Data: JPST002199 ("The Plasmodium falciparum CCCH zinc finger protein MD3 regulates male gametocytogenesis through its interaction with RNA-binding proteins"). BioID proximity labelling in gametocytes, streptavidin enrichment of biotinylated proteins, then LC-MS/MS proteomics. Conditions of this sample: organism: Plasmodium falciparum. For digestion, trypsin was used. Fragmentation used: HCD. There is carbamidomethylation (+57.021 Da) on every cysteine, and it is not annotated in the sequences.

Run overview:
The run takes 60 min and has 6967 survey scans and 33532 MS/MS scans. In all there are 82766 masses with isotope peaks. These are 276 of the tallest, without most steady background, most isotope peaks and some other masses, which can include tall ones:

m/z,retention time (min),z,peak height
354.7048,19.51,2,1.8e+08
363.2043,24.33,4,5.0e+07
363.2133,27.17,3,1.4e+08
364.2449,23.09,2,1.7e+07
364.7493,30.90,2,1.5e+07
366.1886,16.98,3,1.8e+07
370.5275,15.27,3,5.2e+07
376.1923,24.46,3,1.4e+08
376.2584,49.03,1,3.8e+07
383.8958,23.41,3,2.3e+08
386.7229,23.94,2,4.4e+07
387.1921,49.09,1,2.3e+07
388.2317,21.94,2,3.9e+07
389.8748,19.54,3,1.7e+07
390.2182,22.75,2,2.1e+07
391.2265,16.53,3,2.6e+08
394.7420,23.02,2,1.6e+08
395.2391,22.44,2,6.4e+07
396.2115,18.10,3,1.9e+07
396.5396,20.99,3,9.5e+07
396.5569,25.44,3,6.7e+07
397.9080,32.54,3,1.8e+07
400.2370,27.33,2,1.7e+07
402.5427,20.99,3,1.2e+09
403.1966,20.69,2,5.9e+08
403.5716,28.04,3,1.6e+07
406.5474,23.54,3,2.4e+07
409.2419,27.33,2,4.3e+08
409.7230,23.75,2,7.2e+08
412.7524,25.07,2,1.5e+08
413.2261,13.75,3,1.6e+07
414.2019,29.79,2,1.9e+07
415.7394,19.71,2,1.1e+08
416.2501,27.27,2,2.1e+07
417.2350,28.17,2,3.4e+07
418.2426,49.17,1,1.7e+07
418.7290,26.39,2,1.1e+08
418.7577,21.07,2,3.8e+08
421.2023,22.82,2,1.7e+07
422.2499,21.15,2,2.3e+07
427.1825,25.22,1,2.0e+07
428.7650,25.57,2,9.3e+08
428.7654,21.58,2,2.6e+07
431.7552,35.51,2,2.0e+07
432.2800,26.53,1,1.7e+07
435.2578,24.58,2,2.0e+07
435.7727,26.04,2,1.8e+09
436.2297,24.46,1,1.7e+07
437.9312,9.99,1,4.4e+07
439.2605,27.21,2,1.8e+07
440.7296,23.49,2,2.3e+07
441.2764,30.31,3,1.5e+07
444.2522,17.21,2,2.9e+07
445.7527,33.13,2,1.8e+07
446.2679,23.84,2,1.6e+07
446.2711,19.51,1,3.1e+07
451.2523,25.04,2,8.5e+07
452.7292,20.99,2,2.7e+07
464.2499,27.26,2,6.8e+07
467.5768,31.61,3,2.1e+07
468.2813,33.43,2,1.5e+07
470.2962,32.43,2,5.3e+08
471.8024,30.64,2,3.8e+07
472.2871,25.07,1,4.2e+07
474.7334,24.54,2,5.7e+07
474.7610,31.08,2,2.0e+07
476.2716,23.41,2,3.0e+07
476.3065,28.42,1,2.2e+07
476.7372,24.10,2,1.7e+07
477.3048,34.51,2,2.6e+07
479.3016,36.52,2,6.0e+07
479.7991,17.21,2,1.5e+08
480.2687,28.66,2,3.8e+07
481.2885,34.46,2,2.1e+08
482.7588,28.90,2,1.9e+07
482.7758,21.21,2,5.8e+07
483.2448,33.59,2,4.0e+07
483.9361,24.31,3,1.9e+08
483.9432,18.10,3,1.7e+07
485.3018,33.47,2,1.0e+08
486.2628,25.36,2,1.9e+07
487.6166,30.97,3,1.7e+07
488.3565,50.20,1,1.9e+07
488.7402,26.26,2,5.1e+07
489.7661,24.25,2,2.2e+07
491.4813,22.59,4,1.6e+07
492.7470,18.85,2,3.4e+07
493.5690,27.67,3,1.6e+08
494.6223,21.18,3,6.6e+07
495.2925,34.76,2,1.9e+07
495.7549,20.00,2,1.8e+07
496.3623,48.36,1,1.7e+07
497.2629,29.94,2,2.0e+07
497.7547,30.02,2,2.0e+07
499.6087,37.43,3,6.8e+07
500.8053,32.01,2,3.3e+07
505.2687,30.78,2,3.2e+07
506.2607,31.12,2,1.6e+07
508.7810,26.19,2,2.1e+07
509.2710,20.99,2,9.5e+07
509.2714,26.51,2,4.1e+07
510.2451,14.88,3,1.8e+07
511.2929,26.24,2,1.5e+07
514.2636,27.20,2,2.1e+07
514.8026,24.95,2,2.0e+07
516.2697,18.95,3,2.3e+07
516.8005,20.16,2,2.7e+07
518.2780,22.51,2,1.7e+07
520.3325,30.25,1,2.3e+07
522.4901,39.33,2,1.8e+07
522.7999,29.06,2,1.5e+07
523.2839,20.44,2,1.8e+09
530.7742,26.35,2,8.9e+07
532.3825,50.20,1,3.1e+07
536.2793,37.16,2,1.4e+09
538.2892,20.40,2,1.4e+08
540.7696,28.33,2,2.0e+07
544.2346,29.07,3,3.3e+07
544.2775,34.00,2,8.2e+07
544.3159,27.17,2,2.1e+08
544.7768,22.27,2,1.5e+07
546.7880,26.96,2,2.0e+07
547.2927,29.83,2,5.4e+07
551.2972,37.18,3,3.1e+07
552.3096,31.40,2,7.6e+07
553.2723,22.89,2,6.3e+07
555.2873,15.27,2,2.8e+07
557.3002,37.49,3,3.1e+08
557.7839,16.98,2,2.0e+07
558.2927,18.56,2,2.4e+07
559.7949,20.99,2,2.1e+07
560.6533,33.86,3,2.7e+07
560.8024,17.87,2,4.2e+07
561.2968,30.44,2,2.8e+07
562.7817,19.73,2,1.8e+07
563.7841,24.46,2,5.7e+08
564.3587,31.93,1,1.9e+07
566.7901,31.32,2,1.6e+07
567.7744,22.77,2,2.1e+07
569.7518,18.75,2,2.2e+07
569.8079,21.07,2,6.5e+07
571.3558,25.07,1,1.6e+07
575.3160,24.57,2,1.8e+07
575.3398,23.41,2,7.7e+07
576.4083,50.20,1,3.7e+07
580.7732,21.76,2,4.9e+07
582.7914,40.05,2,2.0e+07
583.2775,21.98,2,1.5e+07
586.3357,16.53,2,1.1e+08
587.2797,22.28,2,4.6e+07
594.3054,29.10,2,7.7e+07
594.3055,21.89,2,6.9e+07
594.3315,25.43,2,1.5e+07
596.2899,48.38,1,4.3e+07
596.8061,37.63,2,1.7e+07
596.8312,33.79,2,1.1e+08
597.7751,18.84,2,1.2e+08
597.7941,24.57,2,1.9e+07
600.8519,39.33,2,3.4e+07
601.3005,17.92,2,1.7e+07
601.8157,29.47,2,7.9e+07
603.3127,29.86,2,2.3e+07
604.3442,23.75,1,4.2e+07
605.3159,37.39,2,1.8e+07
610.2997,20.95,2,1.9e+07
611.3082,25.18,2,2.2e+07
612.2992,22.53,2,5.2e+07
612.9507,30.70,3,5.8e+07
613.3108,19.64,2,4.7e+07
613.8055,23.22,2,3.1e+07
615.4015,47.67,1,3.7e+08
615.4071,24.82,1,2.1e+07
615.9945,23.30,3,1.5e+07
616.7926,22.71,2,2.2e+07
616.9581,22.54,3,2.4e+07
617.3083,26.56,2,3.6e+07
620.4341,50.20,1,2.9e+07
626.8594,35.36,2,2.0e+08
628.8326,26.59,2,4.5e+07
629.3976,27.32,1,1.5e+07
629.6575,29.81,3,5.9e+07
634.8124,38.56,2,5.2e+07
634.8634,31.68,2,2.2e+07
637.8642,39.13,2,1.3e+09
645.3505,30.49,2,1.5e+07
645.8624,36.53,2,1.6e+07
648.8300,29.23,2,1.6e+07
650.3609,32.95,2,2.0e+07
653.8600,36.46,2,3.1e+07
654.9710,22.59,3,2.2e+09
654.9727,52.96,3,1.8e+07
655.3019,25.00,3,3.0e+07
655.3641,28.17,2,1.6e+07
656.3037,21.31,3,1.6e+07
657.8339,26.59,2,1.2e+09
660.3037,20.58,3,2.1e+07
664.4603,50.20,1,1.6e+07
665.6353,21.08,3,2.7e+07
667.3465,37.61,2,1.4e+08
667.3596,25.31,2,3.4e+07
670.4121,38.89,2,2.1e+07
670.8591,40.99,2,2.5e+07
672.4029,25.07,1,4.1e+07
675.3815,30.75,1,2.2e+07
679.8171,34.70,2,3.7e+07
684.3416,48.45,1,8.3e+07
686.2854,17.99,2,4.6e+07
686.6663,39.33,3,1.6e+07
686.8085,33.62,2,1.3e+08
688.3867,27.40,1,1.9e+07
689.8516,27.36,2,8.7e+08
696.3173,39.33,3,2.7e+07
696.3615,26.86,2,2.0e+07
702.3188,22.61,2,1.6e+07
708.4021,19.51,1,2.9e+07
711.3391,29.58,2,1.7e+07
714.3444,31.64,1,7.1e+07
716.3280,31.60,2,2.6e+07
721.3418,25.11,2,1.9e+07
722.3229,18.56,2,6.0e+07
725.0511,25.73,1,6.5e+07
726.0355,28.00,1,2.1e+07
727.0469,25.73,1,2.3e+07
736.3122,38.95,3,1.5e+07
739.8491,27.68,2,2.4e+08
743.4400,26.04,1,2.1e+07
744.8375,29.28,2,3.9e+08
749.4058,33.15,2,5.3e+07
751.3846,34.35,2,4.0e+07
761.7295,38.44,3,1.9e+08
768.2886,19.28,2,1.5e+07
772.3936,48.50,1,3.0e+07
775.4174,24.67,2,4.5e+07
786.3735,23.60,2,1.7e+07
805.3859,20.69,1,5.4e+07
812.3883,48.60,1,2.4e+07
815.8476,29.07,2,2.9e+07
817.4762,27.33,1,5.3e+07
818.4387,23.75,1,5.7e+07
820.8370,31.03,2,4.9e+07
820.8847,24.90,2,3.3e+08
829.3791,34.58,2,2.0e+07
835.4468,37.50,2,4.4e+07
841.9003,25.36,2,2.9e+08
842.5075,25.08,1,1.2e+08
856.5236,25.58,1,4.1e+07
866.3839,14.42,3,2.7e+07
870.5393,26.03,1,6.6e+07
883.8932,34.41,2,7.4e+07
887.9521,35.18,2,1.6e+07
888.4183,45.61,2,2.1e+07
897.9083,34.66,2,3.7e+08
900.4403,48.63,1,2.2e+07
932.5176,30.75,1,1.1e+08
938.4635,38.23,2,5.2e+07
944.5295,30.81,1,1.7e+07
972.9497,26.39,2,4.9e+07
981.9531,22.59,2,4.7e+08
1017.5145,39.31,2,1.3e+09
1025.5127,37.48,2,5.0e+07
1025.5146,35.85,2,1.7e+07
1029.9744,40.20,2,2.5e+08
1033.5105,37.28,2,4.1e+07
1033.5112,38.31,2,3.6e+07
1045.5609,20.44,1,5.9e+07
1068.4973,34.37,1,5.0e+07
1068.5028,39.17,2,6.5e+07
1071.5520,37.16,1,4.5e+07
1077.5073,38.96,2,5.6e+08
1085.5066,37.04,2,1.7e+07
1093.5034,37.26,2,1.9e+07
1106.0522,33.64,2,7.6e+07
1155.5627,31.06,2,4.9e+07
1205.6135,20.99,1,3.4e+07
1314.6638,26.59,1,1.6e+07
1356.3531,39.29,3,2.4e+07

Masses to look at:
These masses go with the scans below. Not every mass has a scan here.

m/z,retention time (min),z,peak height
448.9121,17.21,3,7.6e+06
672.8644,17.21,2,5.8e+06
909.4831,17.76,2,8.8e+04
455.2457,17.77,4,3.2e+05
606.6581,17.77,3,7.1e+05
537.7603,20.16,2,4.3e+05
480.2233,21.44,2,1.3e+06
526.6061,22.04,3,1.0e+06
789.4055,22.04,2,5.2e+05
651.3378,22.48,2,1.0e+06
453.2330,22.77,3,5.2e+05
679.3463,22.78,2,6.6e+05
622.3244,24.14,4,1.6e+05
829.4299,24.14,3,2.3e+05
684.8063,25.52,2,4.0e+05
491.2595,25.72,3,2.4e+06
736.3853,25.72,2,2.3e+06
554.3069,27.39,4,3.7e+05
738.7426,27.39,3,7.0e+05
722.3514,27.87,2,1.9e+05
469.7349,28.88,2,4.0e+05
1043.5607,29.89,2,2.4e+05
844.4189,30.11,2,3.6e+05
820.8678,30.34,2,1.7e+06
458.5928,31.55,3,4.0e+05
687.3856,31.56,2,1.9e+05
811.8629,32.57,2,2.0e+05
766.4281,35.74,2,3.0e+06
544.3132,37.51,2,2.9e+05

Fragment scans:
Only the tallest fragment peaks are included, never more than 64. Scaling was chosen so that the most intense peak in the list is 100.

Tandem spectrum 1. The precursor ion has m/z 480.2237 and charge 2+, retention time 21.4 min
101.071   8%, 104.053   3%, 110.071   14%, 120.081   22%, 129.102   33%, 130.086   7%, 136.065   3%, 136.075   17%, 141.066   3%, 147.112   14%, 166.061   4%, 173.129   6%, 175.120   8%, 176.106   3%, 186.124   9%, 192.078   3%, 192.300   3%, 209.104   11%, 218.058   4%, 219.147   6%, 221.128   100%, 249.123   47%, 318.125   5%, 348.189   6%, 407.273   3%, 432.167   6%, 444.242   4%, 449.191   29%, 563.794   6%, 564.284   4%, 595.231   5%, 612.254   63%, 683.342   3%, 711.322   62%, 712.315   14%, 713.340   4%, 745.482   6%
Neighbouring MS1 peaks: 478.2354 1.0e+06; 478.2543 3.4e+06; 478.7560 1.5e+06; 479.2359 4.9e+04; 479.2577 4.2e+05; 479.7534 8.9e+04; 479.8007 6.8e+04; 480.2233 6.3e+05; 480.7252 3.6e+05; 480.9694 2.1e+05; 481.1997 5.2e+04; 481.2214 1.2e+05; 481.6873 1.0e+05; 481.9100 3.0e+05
Proposed sequence: TFVYGGCR
Certainty: probable, 95%
Other candidates: nothing close
Fragment matches:
175.12: y1 +R
449.19: y4 +GGC
612.25: y5 +Y
711.32: y6 +V
249.12: b2 +TF
348.19: b3 +V
318.13: y2-NH3
432.17: y4-NH3
595.23: y5-NH3
221.13: a2
218.06: int. GC
120.08: imm F
136.08: imm Y

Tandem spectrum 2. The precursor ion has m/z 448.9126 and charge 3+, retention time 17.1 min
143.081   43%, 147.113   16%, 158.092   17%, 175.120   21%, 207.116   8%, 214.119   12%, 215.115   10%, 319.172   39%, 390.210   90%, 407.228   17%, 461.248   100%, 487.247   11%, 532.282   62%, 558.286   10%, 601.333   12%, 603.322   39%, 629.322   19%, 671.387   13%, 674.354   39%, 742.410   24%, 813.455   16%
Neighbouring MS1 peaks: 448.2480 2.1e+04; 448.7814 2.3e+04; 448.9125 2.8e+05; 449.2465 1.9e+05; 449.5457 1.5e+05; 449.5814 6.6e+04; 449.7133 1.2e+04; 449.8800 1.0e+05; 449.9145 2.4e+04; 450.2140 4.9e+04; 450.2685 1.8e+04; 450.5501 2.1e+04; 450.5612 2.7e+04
Proposed sequence: TKEQIAAAAAASGR
Certainty: confident, 99%
Other candidates: nothing close
Fragment matches:
175.12: y1 +R
319.17: y3 +SG
390.21: y4 +A
461.25: y5 +A
532.28: y6 +A
603.32: y7 +A
674.35: y8 +A
558.29: y12 2+
487.25: b4
742.41: b7 +IAA
813.46: b8 +A
407.23: b8 2+
158.09: y1-NH3
215.12: y2-NH3
143.08: int. AA
214.12: int. AAA

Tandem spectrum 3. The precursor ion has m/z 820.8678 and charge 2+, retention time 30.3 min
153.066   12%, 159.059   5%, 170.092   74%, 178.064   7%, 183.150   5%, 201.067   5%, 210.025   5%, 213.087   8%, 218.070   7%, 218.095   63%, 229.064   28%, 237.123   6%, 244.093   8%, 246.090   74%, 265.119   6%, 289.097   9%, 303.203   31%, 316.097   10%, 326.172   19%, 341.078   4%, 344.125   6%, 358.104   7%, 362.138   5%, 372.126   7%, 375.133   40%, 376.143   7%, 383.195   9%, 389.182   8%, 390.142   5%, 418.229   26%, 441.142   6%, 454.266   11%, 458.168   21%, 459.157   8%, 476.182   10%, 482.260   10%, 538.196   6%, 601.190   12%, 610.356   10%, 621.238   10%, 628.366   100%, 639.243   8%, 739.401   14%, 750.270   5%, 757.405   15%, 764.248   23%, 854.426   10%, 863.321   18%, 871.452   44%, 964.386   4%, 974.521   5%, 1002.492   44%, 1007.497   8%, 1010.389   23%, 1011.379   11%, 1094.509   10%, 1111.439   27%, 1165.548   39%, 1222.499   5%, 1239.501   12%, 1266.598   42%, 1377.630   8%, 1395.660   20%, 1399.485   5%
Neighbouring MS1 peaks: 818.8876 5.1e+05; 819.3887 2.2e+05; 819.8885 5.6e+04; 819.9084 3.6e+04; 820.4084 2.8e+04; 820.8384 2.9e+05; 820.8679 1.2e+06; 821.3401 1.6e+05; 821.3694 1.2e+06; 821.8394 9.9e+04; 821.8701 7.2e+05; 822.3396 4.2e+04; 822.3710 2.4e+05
Proposed sequence: NMETYMNEPIDGVK
Certainty: confident, 99%
Other candidates: nothing close
Fragment matches:
303.20: y3 +GVK
418.23: y4 +D
628.37: y6 +PI
757.41: y7 +E
871.45: y8 +N
1002.49: y9 +M
1165.55: y10 +Y
1266.60: y11 +T
1395.66: y12 +E
246.09: b2 +NM
375.13: b3 +E
476.18: b4 +T
639.24: b5 +Y
610.36: y6-H2O
739.40: y7-H2O
854.43: y8-NH3
1377.63: y12-H2O
229.06: b2-NH3
358.10: b3-NH3
458.17: b4-H2O
459.16: b4-NH3
621.24: b5-H2O
218.10: a2
237.12: int. TY-CO
244.09: int. NE
265.12: int. TY
326.17: int. PID
344.13: int. MET-H2O
362.14: int. MET
383.20: int. PIDG
482.26: int. PIDGV
538.20: int. YMNE

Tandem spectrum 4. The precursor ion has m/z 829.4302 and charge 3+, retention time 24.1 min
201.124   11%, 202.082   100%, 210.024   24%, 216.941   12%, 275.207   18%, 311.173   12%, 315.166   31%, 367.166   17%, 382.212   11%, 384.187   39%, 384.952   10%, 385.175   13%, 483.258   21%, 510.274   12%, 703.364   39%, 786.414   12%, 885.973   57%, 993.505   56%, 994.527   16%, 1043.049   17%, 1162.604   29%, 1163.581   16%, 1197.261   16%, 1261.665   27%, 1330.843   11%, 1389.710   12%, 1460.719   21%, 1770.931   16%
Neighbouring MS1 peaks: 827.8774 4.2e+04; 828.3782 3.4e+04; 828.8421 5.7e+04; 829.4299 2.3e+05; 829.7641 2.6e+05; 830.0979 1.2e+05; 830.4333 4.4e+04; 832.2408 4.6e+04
Proposed sequence: SNLSVGSAPAAAAQVTTEKPSEDKK
Certainty: probable, 90%
Other candidates: nothing close
Fragment matches:
275.21: y2 +KK
703.36: y6
1162.60: y10
1261.67: y11 +V
1389.71: y12 +Q
1770.93: y17
885.97: y17 2+
993.51: y20 2+ +GSA
1043.05: y21 2+ +V
202.08: b2 +SN
315.17: b3 +L
384.19: b4-H2O
385.18: b4-NH3
483.26: b5-H2O
201.12: int. LS
311.17: int. APAA
382.21: int. PAAAA

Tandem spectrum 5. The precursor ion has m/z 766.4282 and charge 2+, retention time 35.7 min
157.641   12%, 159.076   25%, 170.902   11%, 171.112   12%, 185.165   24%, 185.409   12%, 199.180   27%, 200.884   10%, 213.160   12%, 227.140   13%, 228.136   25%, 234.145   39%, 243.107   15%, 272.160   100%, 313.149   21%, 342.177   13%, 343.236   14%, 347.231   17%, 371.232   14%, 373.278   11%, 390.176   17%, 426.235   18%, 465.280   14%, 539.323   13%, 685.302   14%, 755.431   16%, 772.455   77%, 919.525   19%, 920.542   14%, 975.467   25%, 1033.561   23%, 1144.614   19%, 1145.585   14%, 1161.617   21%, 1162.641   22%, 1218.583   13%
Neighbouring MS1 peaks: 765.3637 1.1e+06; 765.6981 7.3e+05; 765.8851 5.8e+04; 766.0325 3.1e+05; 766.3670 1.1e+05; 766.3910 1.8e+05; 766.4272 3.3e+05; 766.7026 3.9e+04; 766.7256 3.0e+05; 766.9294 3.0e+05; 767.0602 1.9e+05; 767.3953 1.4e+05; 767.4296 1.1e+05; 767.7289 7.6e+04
Proposed sequence: TGLVQNFPNTIISK
Certainty: confident, 99%
Other candidates: nothing close
Fragment matches:
234.15: y2 +SK
347.23: y3 +I
772.46: y7
919.53: y8 +F
1033.56: y9 +N
1161.62: y10 +Q
159.08: b2 +TG
272.16: b3 +L
371.23: b4 +V
755.43: y7-NH3
343.24: a4
171.11: int. GL
185.17: int. LV-CO
213.16: int. LV
228.14: int. VQ
243.11: int. QN
313.15: int. PNT
342.18: int. VQN
390.18: int. QNF
426.24: int. PNTI
539.32: int. PNTII

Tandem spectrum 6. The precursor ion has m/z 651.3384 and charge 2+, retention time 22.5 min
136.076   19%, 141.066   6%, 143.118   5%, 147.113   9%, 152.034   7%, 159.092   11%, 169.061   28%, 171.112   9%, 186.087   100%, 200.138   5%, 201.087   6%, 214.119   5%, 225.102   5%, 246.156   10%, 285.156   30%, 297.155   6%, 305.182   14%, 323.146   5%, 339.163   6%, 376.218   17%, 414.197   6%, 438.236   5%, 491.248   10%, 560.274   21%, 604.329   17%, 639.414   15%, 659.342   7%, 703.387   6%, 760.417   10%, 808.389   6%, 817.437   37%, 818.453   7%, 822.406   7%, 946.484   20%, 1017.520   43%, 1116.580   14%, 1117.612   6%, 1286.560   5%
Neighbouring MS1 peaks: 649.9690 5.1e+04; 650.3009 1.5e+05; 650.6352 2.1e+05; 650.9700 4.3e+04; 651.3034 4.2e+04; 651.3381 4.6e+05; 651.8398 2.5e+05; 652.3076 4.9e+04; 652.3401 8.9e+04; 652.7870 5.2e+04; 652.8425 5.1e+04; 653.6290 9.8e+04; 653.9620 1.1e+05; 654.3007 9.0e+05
Proposed sequence: GQVAEGGVLDASAK
Certainty: confident, 99%
Other candidates: nothing close
Fragment matches:
147.11: y1 +K
305.18: y3 +SA
376.22: y4 +A
491.25: y5 +D
604.33: y6 +L
760.42: y8 +GV
817.44: y9 +G
946.48: y10 +E
1017.52: y11 +A
1116.58: y12 +V
186.09: b2 +GQ
285.16: b3 +V
200.14: y2-H2O
169.06: b2-NH3
339.16: b4-NH3
143.12: int. VA-CO
171.11: int. VA
201.09: int. AE
214.12: int. GGV

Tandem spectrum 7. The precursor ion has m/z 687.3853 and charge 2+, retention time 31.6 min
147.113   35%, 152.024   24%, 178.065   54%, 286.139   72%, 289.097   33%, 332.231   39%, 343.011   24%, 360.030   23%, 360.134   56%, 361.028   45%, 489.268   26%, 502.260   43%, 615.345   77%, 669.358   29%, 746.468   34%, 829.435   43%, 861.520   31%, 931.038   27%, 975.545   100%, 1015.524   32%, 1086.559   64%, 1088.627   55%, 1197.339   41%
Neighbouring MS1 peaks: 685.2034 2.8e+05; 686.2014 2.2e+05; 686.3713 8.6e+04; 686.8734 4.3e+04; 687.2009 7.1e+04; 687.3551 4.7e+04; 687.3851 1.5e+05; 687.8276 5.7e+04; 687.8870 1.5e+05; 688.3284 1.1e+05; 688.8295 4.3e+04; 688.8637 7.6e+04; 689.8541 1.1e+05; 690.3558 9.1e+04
Proposed sequence: ADVINDLTSIGKK
Certainty: confident, 99%
Other candidates: nothing close
Fragment matches:
147.11: y1 +K
332.23: y3 +GK
746.47: y7
975.55: y9 +ND
1088.63: y10 +I
286.14: b3 +ADV
Likely co-fragmented peptide: CQAWVDLPETR (2+), giving b2 289.10, b3 360.13, y4 502.26, y5 615.35, y7 829.44, y8 1015.52, y9 1086.56

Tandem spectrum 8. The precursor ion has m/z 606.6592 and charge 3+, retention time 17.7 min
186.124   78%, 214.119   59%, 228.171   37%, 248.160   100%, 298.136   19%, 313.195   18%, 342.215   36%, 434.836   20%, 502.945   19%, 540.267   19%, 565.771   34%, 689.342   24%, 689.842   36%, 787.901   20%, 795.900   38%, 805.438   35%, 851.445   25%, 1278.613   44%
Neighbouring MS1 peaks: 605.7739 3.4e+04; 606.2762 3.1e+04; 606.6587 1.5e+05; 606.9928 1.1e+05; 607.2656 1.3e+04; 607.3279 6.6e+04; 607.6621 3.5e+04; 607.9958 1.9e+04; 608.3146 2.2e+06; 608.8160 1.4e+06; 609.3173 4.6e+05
Proposed sequence: VKNVVSEEQSINKDTK
Certainty: probable, 90%
Other candidates: nothing close
Fragment matches:
248.16: y2 +TK
805.44: y7
1278.61: y11
689.34: y12 2+ +V
795.90: y14 2+ +NV
228.17: b2 +VK
342.22: b3 +N
851.45: y15-NH3 2+
186.12: int. NV-CO
214.12: int. NV
689.84: y12 2+ M+1

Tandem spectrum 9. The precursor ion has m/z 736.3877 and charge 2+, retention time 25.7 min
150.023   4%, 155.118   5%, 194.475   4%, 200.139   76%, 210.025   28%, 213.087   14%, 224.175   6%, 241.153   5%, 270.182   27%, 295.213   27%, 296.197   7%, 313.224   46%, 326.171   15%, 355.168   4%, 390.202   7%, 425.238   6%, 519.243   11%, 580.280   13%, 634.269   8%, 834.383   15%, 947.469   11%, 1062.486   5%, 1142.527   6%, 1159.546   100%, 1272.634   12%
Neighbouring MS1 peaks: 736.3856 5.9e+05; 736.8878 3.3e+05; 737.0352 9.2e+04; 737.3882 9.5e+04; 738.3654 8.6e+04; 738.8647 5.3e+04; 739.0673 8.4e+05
Proposed sequence: AKIPDLVTDENEK
Certainty: confident, 99%
Other candidates: nothing close
Fragment matches:
390.20: y3 +NEK
519.24: y4 +E
634.27: y5 +D
834.38: y7 +VT
947.47: y8 +L
1062.49: y9 +D
1159.55: y10 +P
580.28: y10 2+
1272.63: y11 +I
200.14: b2 +AK
313.22: b3 +I
1142.53: y10-NH3
295.21: b3-H2O
296.20: b3-NH3
213.09: int. PD
326.17: int. IPD
425.24: int. PDLV

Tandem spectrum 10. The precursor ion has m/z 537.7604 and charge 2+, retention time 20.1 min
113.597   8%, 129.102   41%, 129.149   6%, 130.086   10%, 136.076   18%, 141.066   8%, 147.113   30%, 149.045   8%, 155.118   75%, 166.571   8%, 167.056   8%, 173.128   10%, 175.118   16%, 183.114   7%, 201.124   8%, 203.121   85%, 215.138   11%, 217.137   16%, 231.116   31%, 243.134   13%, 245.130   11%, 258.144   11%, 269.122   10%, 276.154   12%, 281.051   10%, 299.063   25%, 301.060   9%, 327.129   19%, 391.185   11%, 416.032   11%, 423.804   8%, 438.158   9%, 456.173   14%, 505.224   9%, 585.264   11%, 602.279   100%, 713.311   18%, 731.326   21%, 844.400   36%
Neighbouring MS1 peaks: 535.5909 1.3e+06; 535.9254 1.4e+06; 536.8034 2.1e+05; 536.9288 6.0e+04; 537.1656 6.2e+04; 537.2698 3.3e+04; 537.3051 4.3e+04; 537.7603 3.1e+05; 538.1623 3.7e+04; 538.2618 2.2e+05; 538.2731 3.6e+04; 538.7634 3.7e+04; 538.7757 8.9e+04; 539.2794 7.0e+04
Proposed sequence: VMIEPNDEK
Certainty: confident, 99%
Other candidates: nothing close
Fragment matches:
147.11: y1 +K
276.15: y2 +E
391.19: y3 +D
505.22: y4 +N
602.28: y5 +P
731.33: y6 +E
844.40: y7 +I
231.12: b2 +VM
129.10: y1-H2O
130.09: y1-NH3
258.14: y2-H2O
713.31: y6-H2O
203.12: a2
215.14: int. IE-CO
217.14: int. MI-CO
243.13: int. IE
245.13: int. MI
327.13: int. PND
456.17: int. EPND

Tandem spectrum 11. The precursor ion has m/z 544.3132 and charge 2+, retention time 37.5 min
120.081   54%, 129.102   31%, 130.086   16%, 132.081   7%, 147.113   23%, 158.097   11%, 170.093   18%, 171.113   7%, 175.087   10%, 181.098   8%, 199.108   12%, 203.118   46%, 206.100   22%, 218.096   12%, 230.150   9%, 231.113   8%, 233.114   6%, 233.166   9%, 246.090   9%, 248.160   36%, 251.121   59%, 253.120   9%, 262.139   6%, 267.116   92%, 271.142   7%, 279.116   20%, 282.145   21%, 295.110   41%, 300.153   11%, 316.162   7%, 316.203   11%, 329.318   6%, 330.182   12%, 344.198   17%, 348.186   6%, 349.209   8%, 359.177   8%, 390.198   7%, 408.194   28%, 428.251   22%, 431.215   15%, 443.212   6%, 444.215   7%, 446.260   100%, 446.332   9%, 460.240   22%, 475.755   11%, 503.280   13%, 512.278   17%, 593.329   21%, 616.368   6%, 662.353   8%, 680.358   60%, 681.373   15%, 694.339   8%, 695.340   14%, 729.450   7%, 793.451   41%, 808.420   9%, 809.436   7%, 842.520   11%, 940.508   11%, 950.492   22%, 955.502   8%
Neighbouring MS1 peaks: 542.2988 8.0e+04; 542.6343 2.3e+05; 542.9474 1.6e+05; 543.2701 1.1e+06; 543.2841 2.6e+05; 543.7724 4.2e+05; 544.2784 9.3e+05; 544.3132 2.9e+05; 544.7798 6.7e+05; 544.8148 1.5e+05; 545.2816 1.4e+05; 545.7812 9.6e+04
Proposed sequence: NMLLILQDK
Certainty: probable, 90%
Other candidates: nothing close
Fragment matches:
147.11: y1 +K
262.14: y2 +D
390.20: y3 +Q
503.28: y4 +L
616.37: y5 +I
729.45: y6 +L
246.09: b2 +NM
359.18: b3 +L
129.10: y1-H2O
130.09: y1-NH3
218.10: a2

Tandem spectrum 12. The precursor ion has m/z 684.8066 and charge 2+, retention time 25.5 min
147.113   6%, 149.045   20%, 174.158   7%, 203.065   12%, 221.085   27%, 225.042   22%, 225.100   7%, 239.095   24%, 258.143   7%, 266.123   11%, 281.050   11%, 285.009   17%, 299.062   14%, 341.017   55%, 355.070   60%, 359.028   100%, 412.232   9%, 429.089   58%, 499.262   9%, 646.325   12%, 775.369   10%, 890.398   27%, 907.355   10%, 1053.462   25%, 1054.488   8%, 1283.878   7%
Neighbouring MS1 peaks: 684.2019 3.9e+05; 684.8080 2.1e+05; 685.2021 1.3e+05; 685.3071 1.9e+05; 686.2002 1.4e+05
Proposed sequence: SDIYDEFSHQK
Certainty: confident, 99%
Other candidates: nothing close
Fragment matches:
147.11: y1 +K
412.23: y3 +HQ
499.26: y4 +S
646.33: y5 +F
775.37: y6 +E
890.40: y7 +D
1053.46: y8 +Y
203.07: b2 +SD
258.14: y2-NH3

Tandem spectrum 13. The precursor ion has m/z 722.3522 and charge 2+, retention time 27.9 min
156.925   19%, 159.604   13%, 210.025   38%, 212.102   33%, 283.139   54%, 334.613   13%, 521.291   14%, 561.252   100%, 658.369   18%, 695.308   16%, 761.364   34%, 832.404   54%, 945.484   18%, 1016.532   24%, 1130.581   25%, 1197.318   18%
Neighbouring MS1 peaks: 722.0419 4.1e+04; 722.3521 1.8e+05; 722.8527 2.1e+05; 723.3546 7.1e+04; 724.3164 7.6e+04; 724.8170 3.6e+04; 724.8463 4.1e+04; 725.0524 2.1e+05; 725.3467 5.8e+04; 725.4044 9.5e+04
Proposed sequence: DTPNALASLPSDDK
Certainty: probable, 90%
Other candidates: nothing close
Fragment matches:
561.25: y5
761.36: y7 +SL
832.40: y8 +A
945.48: y9 +L
1016.53: y10 +A
1130.58: y11 +N
212.10: int. PN
283.14: int. PNA

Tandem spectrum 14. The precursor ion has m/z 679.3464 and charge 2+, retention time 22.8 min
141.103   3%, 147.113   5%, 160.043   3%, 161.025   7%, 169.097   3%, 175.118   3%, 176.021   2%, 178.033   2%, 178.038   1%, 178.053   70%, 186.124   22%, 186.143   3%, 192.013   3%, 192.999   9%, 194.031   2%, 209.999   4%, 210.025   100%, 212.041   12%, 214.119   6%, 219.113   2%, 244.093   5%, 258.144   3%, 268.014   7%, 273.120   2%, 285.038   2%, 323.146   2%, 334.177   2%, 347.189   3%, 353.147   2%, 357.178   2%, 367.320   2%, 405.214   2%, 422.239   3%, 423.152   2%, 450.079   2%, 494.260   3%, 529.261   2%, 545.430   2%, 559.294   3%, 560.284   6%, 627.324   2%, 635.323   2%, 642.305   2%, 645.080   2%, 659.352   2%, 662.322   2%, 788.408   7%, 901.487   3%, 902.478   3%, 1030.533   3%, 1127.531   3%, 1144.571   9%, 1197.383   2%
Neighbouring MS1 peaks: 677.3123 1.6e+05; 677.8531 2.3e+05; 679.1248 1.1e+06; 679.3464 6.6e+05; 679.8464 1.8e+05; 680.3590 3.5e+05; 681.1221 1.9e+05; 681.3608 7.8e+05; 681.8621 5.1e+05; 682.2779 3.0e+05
Proposed sequence: NVNEITQHFQK
Certainty: confident, 99%
Other candidates: nothing close
Fragment matches:
147.11: y1 +K
422.24: y3 +FQ
559.29: y4 +H
788.41: y6 +TQ
901.49: y7 +I
1030.53: y8 +E
1144.57: y9 +N
214.12: b2 +NV
258.14: y2-NH3
405.21: y3-NH3
186.12: a2

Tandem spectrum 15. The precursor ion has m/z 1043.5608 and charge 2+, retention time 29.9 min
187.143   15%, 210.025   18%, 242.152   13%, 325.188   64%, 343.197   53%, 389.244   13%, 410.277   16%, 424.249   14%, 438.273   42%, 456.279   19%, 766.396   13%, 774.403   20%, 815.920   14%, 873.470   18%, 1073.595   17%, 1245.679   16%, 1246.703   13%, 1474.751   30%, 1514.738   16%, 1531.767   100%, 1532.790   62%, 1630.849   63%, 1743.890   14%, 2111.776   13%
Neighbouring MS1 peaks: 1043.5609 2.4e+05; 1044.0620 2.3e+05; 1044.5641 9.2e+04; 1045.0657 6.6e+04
Proposed sequence: GAITIVGGGDTASLVEQQNKK
Certainty: confident, 99%
Other candidates: nothing close
Fragment matches:
389.24: y3 +NKK
774.40: y6 +EQQ
873.47: y7 +V
1073.60: y9 +SL
1245.68: y11 +TA
1474.75: y14 +GGD
1531.77: y15 +G
766.40: y15 2+
1630.85: y16 +V
815.92: y16 2+
1743.89: y17 +I
242.15: b3 +GAI
343.20: b4 +T
456.28: b5 +I
1514.74: y15-NH3
325.19: b4-H2O
438.27: b5-H2O

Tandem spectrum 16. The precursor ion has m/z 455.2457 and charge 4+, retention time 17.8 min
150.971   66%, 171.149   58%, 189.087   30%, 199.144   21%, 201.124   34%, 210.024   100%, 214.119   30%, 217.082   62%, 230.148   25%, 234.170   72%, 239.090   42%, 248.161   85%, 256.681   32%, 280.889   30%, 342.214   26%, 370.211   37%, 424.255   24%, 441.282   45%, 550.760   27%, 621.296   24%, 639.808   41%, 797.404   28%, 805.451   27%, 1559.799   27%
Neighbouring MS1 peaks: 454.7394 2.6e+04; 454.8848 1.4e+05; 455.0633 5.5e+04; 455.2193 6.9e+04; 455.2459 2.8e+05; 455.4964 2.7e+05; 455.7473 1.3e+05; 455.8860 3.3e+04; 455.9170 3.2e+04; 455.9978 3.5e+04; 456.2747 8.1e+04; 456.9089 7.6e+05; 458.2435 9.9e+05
The same neutral mass as scan 8, in a different charge state and at about the same time. The peaks in common include that scan's b3, y2 and y7.
Proposed sequence: VKNVVSEEQSINKDTK
Certainty: probable, 90%
Other candidates: nothing close
Fragment matches:
248.16: y2 +TK
805.45: y7
639.81: y11 2+
342.21: b3 +VKN
441.28: b4 +V
230.15: y2-H2O
424.26: b4-NH3

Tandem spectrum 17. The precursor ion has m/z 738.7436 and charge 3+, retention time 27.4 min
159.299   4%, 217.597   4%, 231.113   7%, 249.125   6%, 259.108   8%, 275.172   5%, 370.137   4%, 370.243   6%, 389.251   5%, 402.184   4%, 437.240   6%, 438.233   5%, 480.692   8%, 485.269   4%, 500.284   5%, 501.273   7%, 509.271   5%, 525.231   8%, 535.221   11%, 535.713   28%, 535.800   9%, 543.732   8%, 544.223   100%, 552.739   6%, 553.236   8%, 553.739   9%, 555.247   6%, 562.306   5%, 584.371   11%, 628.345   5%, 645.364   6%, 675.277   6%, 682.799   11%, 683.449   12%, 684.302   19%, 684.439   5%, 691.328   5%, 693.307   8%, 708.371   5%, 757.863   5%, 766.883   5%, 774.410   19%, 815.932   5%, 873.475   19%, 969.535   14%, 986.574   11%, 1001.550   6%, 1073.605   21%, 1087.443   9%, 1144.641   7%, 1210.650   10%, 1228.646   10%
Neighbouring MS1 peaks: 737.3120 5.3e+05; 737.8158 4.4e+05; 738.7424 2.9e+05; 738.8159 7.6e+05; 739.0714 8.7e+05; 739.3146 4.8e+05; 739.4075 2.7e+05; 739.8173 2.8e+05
Compared with scan 15, this peptide measures about 128.10 Da heavier. The peaks in common include scan 15's y3, y6, y7, y9 and y16 2+. Shifted by that mass: that scan's b5 to 584.37 (b6 here).
Proposed sequence: KGAITIVGGGDTASLVEQQNKK
Certainty: confident, 99%
Other candidates: nothing close
Fragment matches:
389.25: y3 +NKK
645.36: y5 +QQ
774.41: y6 +E
873.48: y7 +V
437.24: y7 2+
986.57: y8 +L
1073.61: y9 +S
1144.64: y10 +A
815.93: y16 2+
370.24: b4
584.37: b6 +TI
683.45: b7 +V
969.54: b11
485.27: b11 2+
535.80: b12 2+ +T
1228.65: b14 +AS
500.28: y4-NH3
628.35: y5-NH3
757.86: y15-NH3 2+
562.31: b13-H2O 2+
1210.65: b14-H2O

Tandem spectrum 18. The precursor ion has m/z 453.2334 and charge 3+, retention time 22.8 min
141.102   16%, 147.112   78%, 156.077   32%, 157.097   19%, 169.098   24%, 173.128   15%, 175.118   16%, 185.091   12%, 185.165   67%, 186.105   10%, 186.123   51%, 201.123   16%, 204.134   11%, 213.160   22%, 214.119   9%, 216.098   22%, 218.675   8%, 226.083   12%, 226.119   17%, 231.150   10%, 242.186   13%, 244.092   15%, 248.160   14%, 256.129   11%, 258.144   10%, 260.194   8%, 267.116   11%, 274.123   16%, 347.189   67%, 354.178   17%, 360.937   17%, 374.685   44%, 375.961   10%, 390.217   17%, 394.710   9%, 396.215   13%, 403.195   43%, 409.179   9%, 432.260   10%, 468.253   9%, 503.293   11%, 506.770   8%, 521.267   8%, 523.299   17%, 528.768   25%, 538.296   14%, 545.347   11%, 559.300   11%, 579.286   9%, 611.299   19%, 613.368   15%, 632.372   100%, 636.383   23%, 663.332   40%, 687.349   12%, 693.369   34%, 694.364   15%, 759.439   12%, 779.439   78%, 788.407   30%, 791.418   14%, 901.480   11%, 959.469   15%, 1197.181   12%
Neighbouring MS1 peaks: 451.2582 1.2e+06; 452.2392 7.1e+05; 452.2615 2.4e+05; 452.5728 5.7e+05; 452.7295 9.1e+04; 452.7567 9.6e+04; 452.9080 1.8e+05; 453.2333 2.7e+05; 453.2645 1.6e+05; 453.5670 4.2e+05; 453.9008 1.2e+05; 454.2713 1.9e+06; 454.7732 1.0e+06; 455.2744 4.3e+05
Same neutral mass as scan 14, in a different charge state and at about the same time. Recurring here: that scan's b2, y1, y4, y6 and y7.
Proposed sequence: NVNEITQHFQK
Certainty: confident, 99%
Other candidates: nothing close
Fragment matches:
147.11: y1 +K
559.30: y4 +HFQ
687.35: y5 +Q
788.41: y6 +T
394.71: y6 2+
901.48: y7 +I
214.12: b2 +NV
258.14: y2-NH3
506.77: y8-H2O 2+
186.12: a2

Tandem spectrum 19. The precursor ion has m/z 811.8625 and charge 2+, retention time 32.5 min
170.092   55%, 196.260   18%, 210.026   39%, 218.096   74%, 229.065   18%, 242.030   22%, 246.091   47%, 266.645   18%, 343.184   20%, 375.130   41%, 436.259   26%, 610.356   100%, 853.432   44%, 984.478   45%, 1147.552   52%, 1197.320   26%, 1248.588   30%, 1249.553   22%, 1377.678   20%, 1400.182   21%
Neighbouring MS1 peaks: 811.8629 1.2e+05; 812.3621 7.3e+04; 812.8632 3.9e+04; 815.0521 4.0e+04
Proposed sequence: NMETYMNEPID[Dehydrated]GVK
Certainty: unlikely, 35%
Other candidates: nothing close
Fragment matches:
610.36: y6
853.43: y8 +NE
984.48: y9 +M
1147.55: y10 +Y
1248.59: y11 +T
246.09: b2 +NM
375.13: b3 +E
229.07: b2-NH3
218.10: a2

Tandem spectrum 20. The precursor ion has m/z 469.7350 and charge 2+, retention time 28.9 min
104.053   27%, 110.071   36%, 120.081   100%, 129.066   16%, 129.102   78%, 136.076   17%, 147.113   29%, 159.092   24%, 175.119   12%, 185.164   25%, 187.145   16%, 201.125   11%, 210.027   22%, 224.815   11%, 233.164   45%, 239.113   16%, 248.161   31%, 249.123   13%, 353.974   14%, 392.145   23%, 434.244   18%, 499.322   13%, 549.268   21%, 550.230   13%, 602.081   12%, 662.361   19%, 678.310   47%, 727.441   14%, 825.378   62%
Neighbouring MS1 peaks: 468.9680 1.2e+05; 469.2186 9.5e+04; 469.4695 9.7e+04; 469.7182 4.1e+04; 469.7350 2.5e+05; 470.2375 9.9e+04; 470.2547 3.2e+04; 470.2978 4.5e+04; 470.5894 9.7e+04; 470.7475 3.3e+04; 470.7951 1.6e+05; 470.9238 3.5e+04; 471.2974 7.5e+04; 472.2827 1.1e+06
Proposed sequence: IFEDWTK
Certainty: confident, 99%
Other candidates: nothing close
Fragment matches:
147.11: y1 +K
248.16: y2 +T
434.24: y3 +W
549.27: y4 +D
678.31: y5 +E
825.38: y6 +F
129.10: y1-H2O
233.16: a2
392.15: int. FED
120.08: imm F
159.09: imm W

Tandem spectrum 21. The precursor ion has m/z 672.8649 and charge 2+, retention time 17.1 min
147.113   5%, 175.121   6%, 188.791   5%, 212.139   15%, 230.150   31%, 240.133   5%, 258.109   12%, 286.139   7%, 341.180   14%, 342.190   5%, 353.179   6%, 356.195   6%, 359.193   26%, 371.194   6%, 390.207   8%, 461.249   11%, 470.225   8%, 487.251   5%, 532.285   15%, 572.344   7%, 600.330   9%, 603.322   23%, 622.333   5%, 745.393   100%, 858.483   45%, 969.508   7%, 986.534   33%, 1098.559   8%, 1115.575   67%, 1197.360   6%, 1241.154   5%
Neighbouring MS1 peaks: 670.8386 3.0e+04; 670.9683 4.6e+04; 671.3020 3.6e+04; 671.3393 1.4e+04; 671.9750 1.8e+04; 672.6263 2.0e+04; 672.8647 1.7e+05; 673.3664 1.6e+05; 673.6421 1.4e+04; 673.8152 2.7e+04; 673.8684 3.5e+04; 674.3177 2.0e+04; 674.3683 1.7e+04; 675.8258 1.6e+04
The same neutral mass as scan 2, in a different charge state and at about the same time. Shared peaks include that scan's b4, y1, y4, y5, y6 and y7.
Proposed sequence: TKEQIAAAAAASGR
Certainty: confident, 99%
Other candidates: nothing close
Fragment matches:
175.12: y1 +R
390.21: y4 +ASG
461.25: y5 +A
532.29: y6 +A
603.32: y7 +A
745.39: y9 +AA
858.48: y10 +I
986.53: y11 +Q
1115.58: y12 +E
622.33: y13 2+ +K
230.15: b2 +TK
359.19: b3 +E
487.25: b4 +Q
600.33: b5 +I
969.51: y11-NH3
1098.56: y12-NH3
212.14: b2-H2O
341.18: b3-H2O
470.23: b4-NH3
572.34: a5
258.11: int. EQ
353.18: int. EQI-H2O
371.19: int. EQI

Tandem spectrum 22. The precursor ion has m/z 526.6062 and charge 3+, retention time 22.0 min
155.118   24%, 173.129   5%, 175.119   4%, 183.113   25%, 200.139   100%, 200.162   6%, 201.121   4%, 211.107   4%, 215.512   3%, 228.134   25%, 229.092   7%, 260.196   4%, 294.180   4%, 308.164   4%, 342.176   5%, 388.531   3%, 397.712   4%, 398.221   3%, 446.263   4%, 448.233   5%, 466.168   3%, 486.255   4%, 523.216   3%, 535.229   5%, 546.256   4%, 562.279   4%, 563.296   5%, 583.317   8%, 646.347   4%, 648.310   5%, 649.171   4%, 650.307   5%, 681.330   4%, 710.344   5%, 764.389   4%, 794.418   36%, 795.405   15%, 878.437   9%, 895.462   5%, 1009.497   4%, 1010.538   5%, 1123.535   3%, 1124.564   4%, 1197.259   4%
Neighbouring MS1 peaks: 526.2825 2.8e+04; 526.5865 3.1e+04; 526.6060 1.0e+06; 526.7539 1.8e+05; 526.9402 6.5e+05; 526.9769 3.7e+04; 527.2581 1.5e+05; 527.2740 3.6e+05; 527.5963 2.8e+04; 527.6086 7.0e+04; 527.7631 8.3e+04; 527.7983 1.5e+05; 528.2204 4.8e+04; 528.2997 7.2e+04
Proposed sequence: NINLNNTPNHDAIK
Certainty: confident, 99%
Other candidates: nothing close
Fragment matches:
260.20: y2 +IK
446.26: y4 +DA
583.32: y5 +H
794.42: y7 +PN
397.71: y7 2+
895.46: y8 +T
448.23: y8 2+
1009.50: y9 +N
1123.54: y10 +N
562.28: y10 2+
228.13: b2 +NI
342.18: b3 +N
878.44: y8-NH3
211.11: b2-NH3
200.14: a2
229.09: int. NN
648.31: int. PNHDAI

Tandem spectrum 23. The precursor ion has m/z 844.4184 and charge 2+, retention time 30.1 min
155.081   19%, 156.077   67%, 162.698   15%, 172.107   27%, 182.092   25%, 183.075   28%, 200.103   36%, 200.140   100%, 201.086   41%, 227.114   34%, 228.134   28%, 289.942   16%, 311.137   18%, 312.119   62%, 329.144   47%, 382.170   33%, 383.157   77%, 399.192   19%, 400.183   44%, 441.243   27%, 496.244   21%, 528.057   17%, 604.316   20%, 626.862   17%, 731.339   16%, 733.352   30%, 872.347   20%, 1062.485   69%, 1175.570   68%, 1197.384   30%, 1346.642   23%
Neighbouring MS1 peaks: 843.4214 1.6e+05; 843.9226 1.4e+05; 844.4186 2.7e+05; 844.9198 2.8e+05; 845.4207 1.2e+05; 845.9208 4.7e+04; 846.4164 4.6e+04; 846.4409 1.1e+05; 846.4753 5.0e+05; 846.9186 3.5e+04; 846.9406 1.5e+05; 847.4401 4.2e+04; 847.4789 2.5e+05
Proposed sequence: QAEAILSNQEYTLAH
Certainty: confident, 99%
Other candidates: nothing close
Fragment matches:
156.08: y1 +H
227.11: y2 +A
441.24: y4 +TL
733.35: y6 +EY
1062.49: y9 +SNQ
1175.57: y10 +L
200.10: b2 +QA
329.14: b3 +E
400.18: b4 +A
182.09: b2-H2O
183.08: b2-NH3
311.14: b3-H2O
312.12: b3-NH3
382.17: b4-H2O
383.16: b4-NH3
496.24: b5-NH3
172.11: a2
201.09: int. AE

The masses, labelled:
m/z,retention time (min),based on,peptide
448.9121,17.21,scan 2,TKEQIAAAAAASGR
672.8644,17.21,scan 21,TKEQIAAAAAASGR
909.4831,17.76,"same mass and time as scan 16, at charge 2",VKNVVSEEQSINKDTK
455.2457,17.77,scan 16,VKNVVSEEQSINKDTK
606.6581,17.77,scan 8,VKNVVSEEQSINKDTK
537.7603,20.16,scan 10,VMIEPNDEK
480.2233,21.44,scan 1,TFVYGGCR
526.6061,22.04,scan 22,NINLNNTPNHDAIK
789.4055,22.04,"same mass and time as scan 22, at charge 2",NINLNNTPNHDAIK
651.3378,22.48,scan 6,GQVAEGGVLDASAK
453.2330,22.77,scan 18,NVNEITQHFQK
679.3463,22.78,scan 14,NVNEITQHFQK
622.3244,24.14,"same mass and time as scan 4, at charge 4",SNLSVGSAPAAAAQVTTEKPSEDKK
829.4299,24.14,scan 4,SNLSVGSAPAAAAQVTTEKPSEDKK
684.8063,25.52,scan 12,SDIYDEFSHQK
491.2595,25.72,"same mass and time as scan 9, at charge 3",AKIPDLVTDENEK
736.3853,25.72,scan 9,AKIPDLVTDENEK
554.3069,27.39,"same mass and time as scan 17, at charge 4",KGAITIVGGGDTASLVEQQNKK
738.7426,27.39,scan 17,KGAITIVGGGDTASLVEQQNKK
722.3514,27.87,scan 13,DTPNALASLPSDDK
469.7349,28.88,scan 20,IFEDWTK
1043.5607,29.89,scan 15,GAITIVGGGDTASLVEQQNKK
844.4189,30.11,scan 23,QAEAILSNQEYTLAH
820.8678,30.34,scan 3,NMETYMNEPIDGVK
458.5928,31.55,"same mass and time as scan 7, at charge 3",ADVINDLTSIGKK
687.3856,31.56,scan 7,ADVINDLTSIGKK
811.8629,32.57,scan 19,NMETYMNEPID[Dehydrated]GVK (only a guess)
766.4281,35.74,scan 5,TGLVQNFPNTIISK
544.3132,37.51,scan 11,NMLLILQDK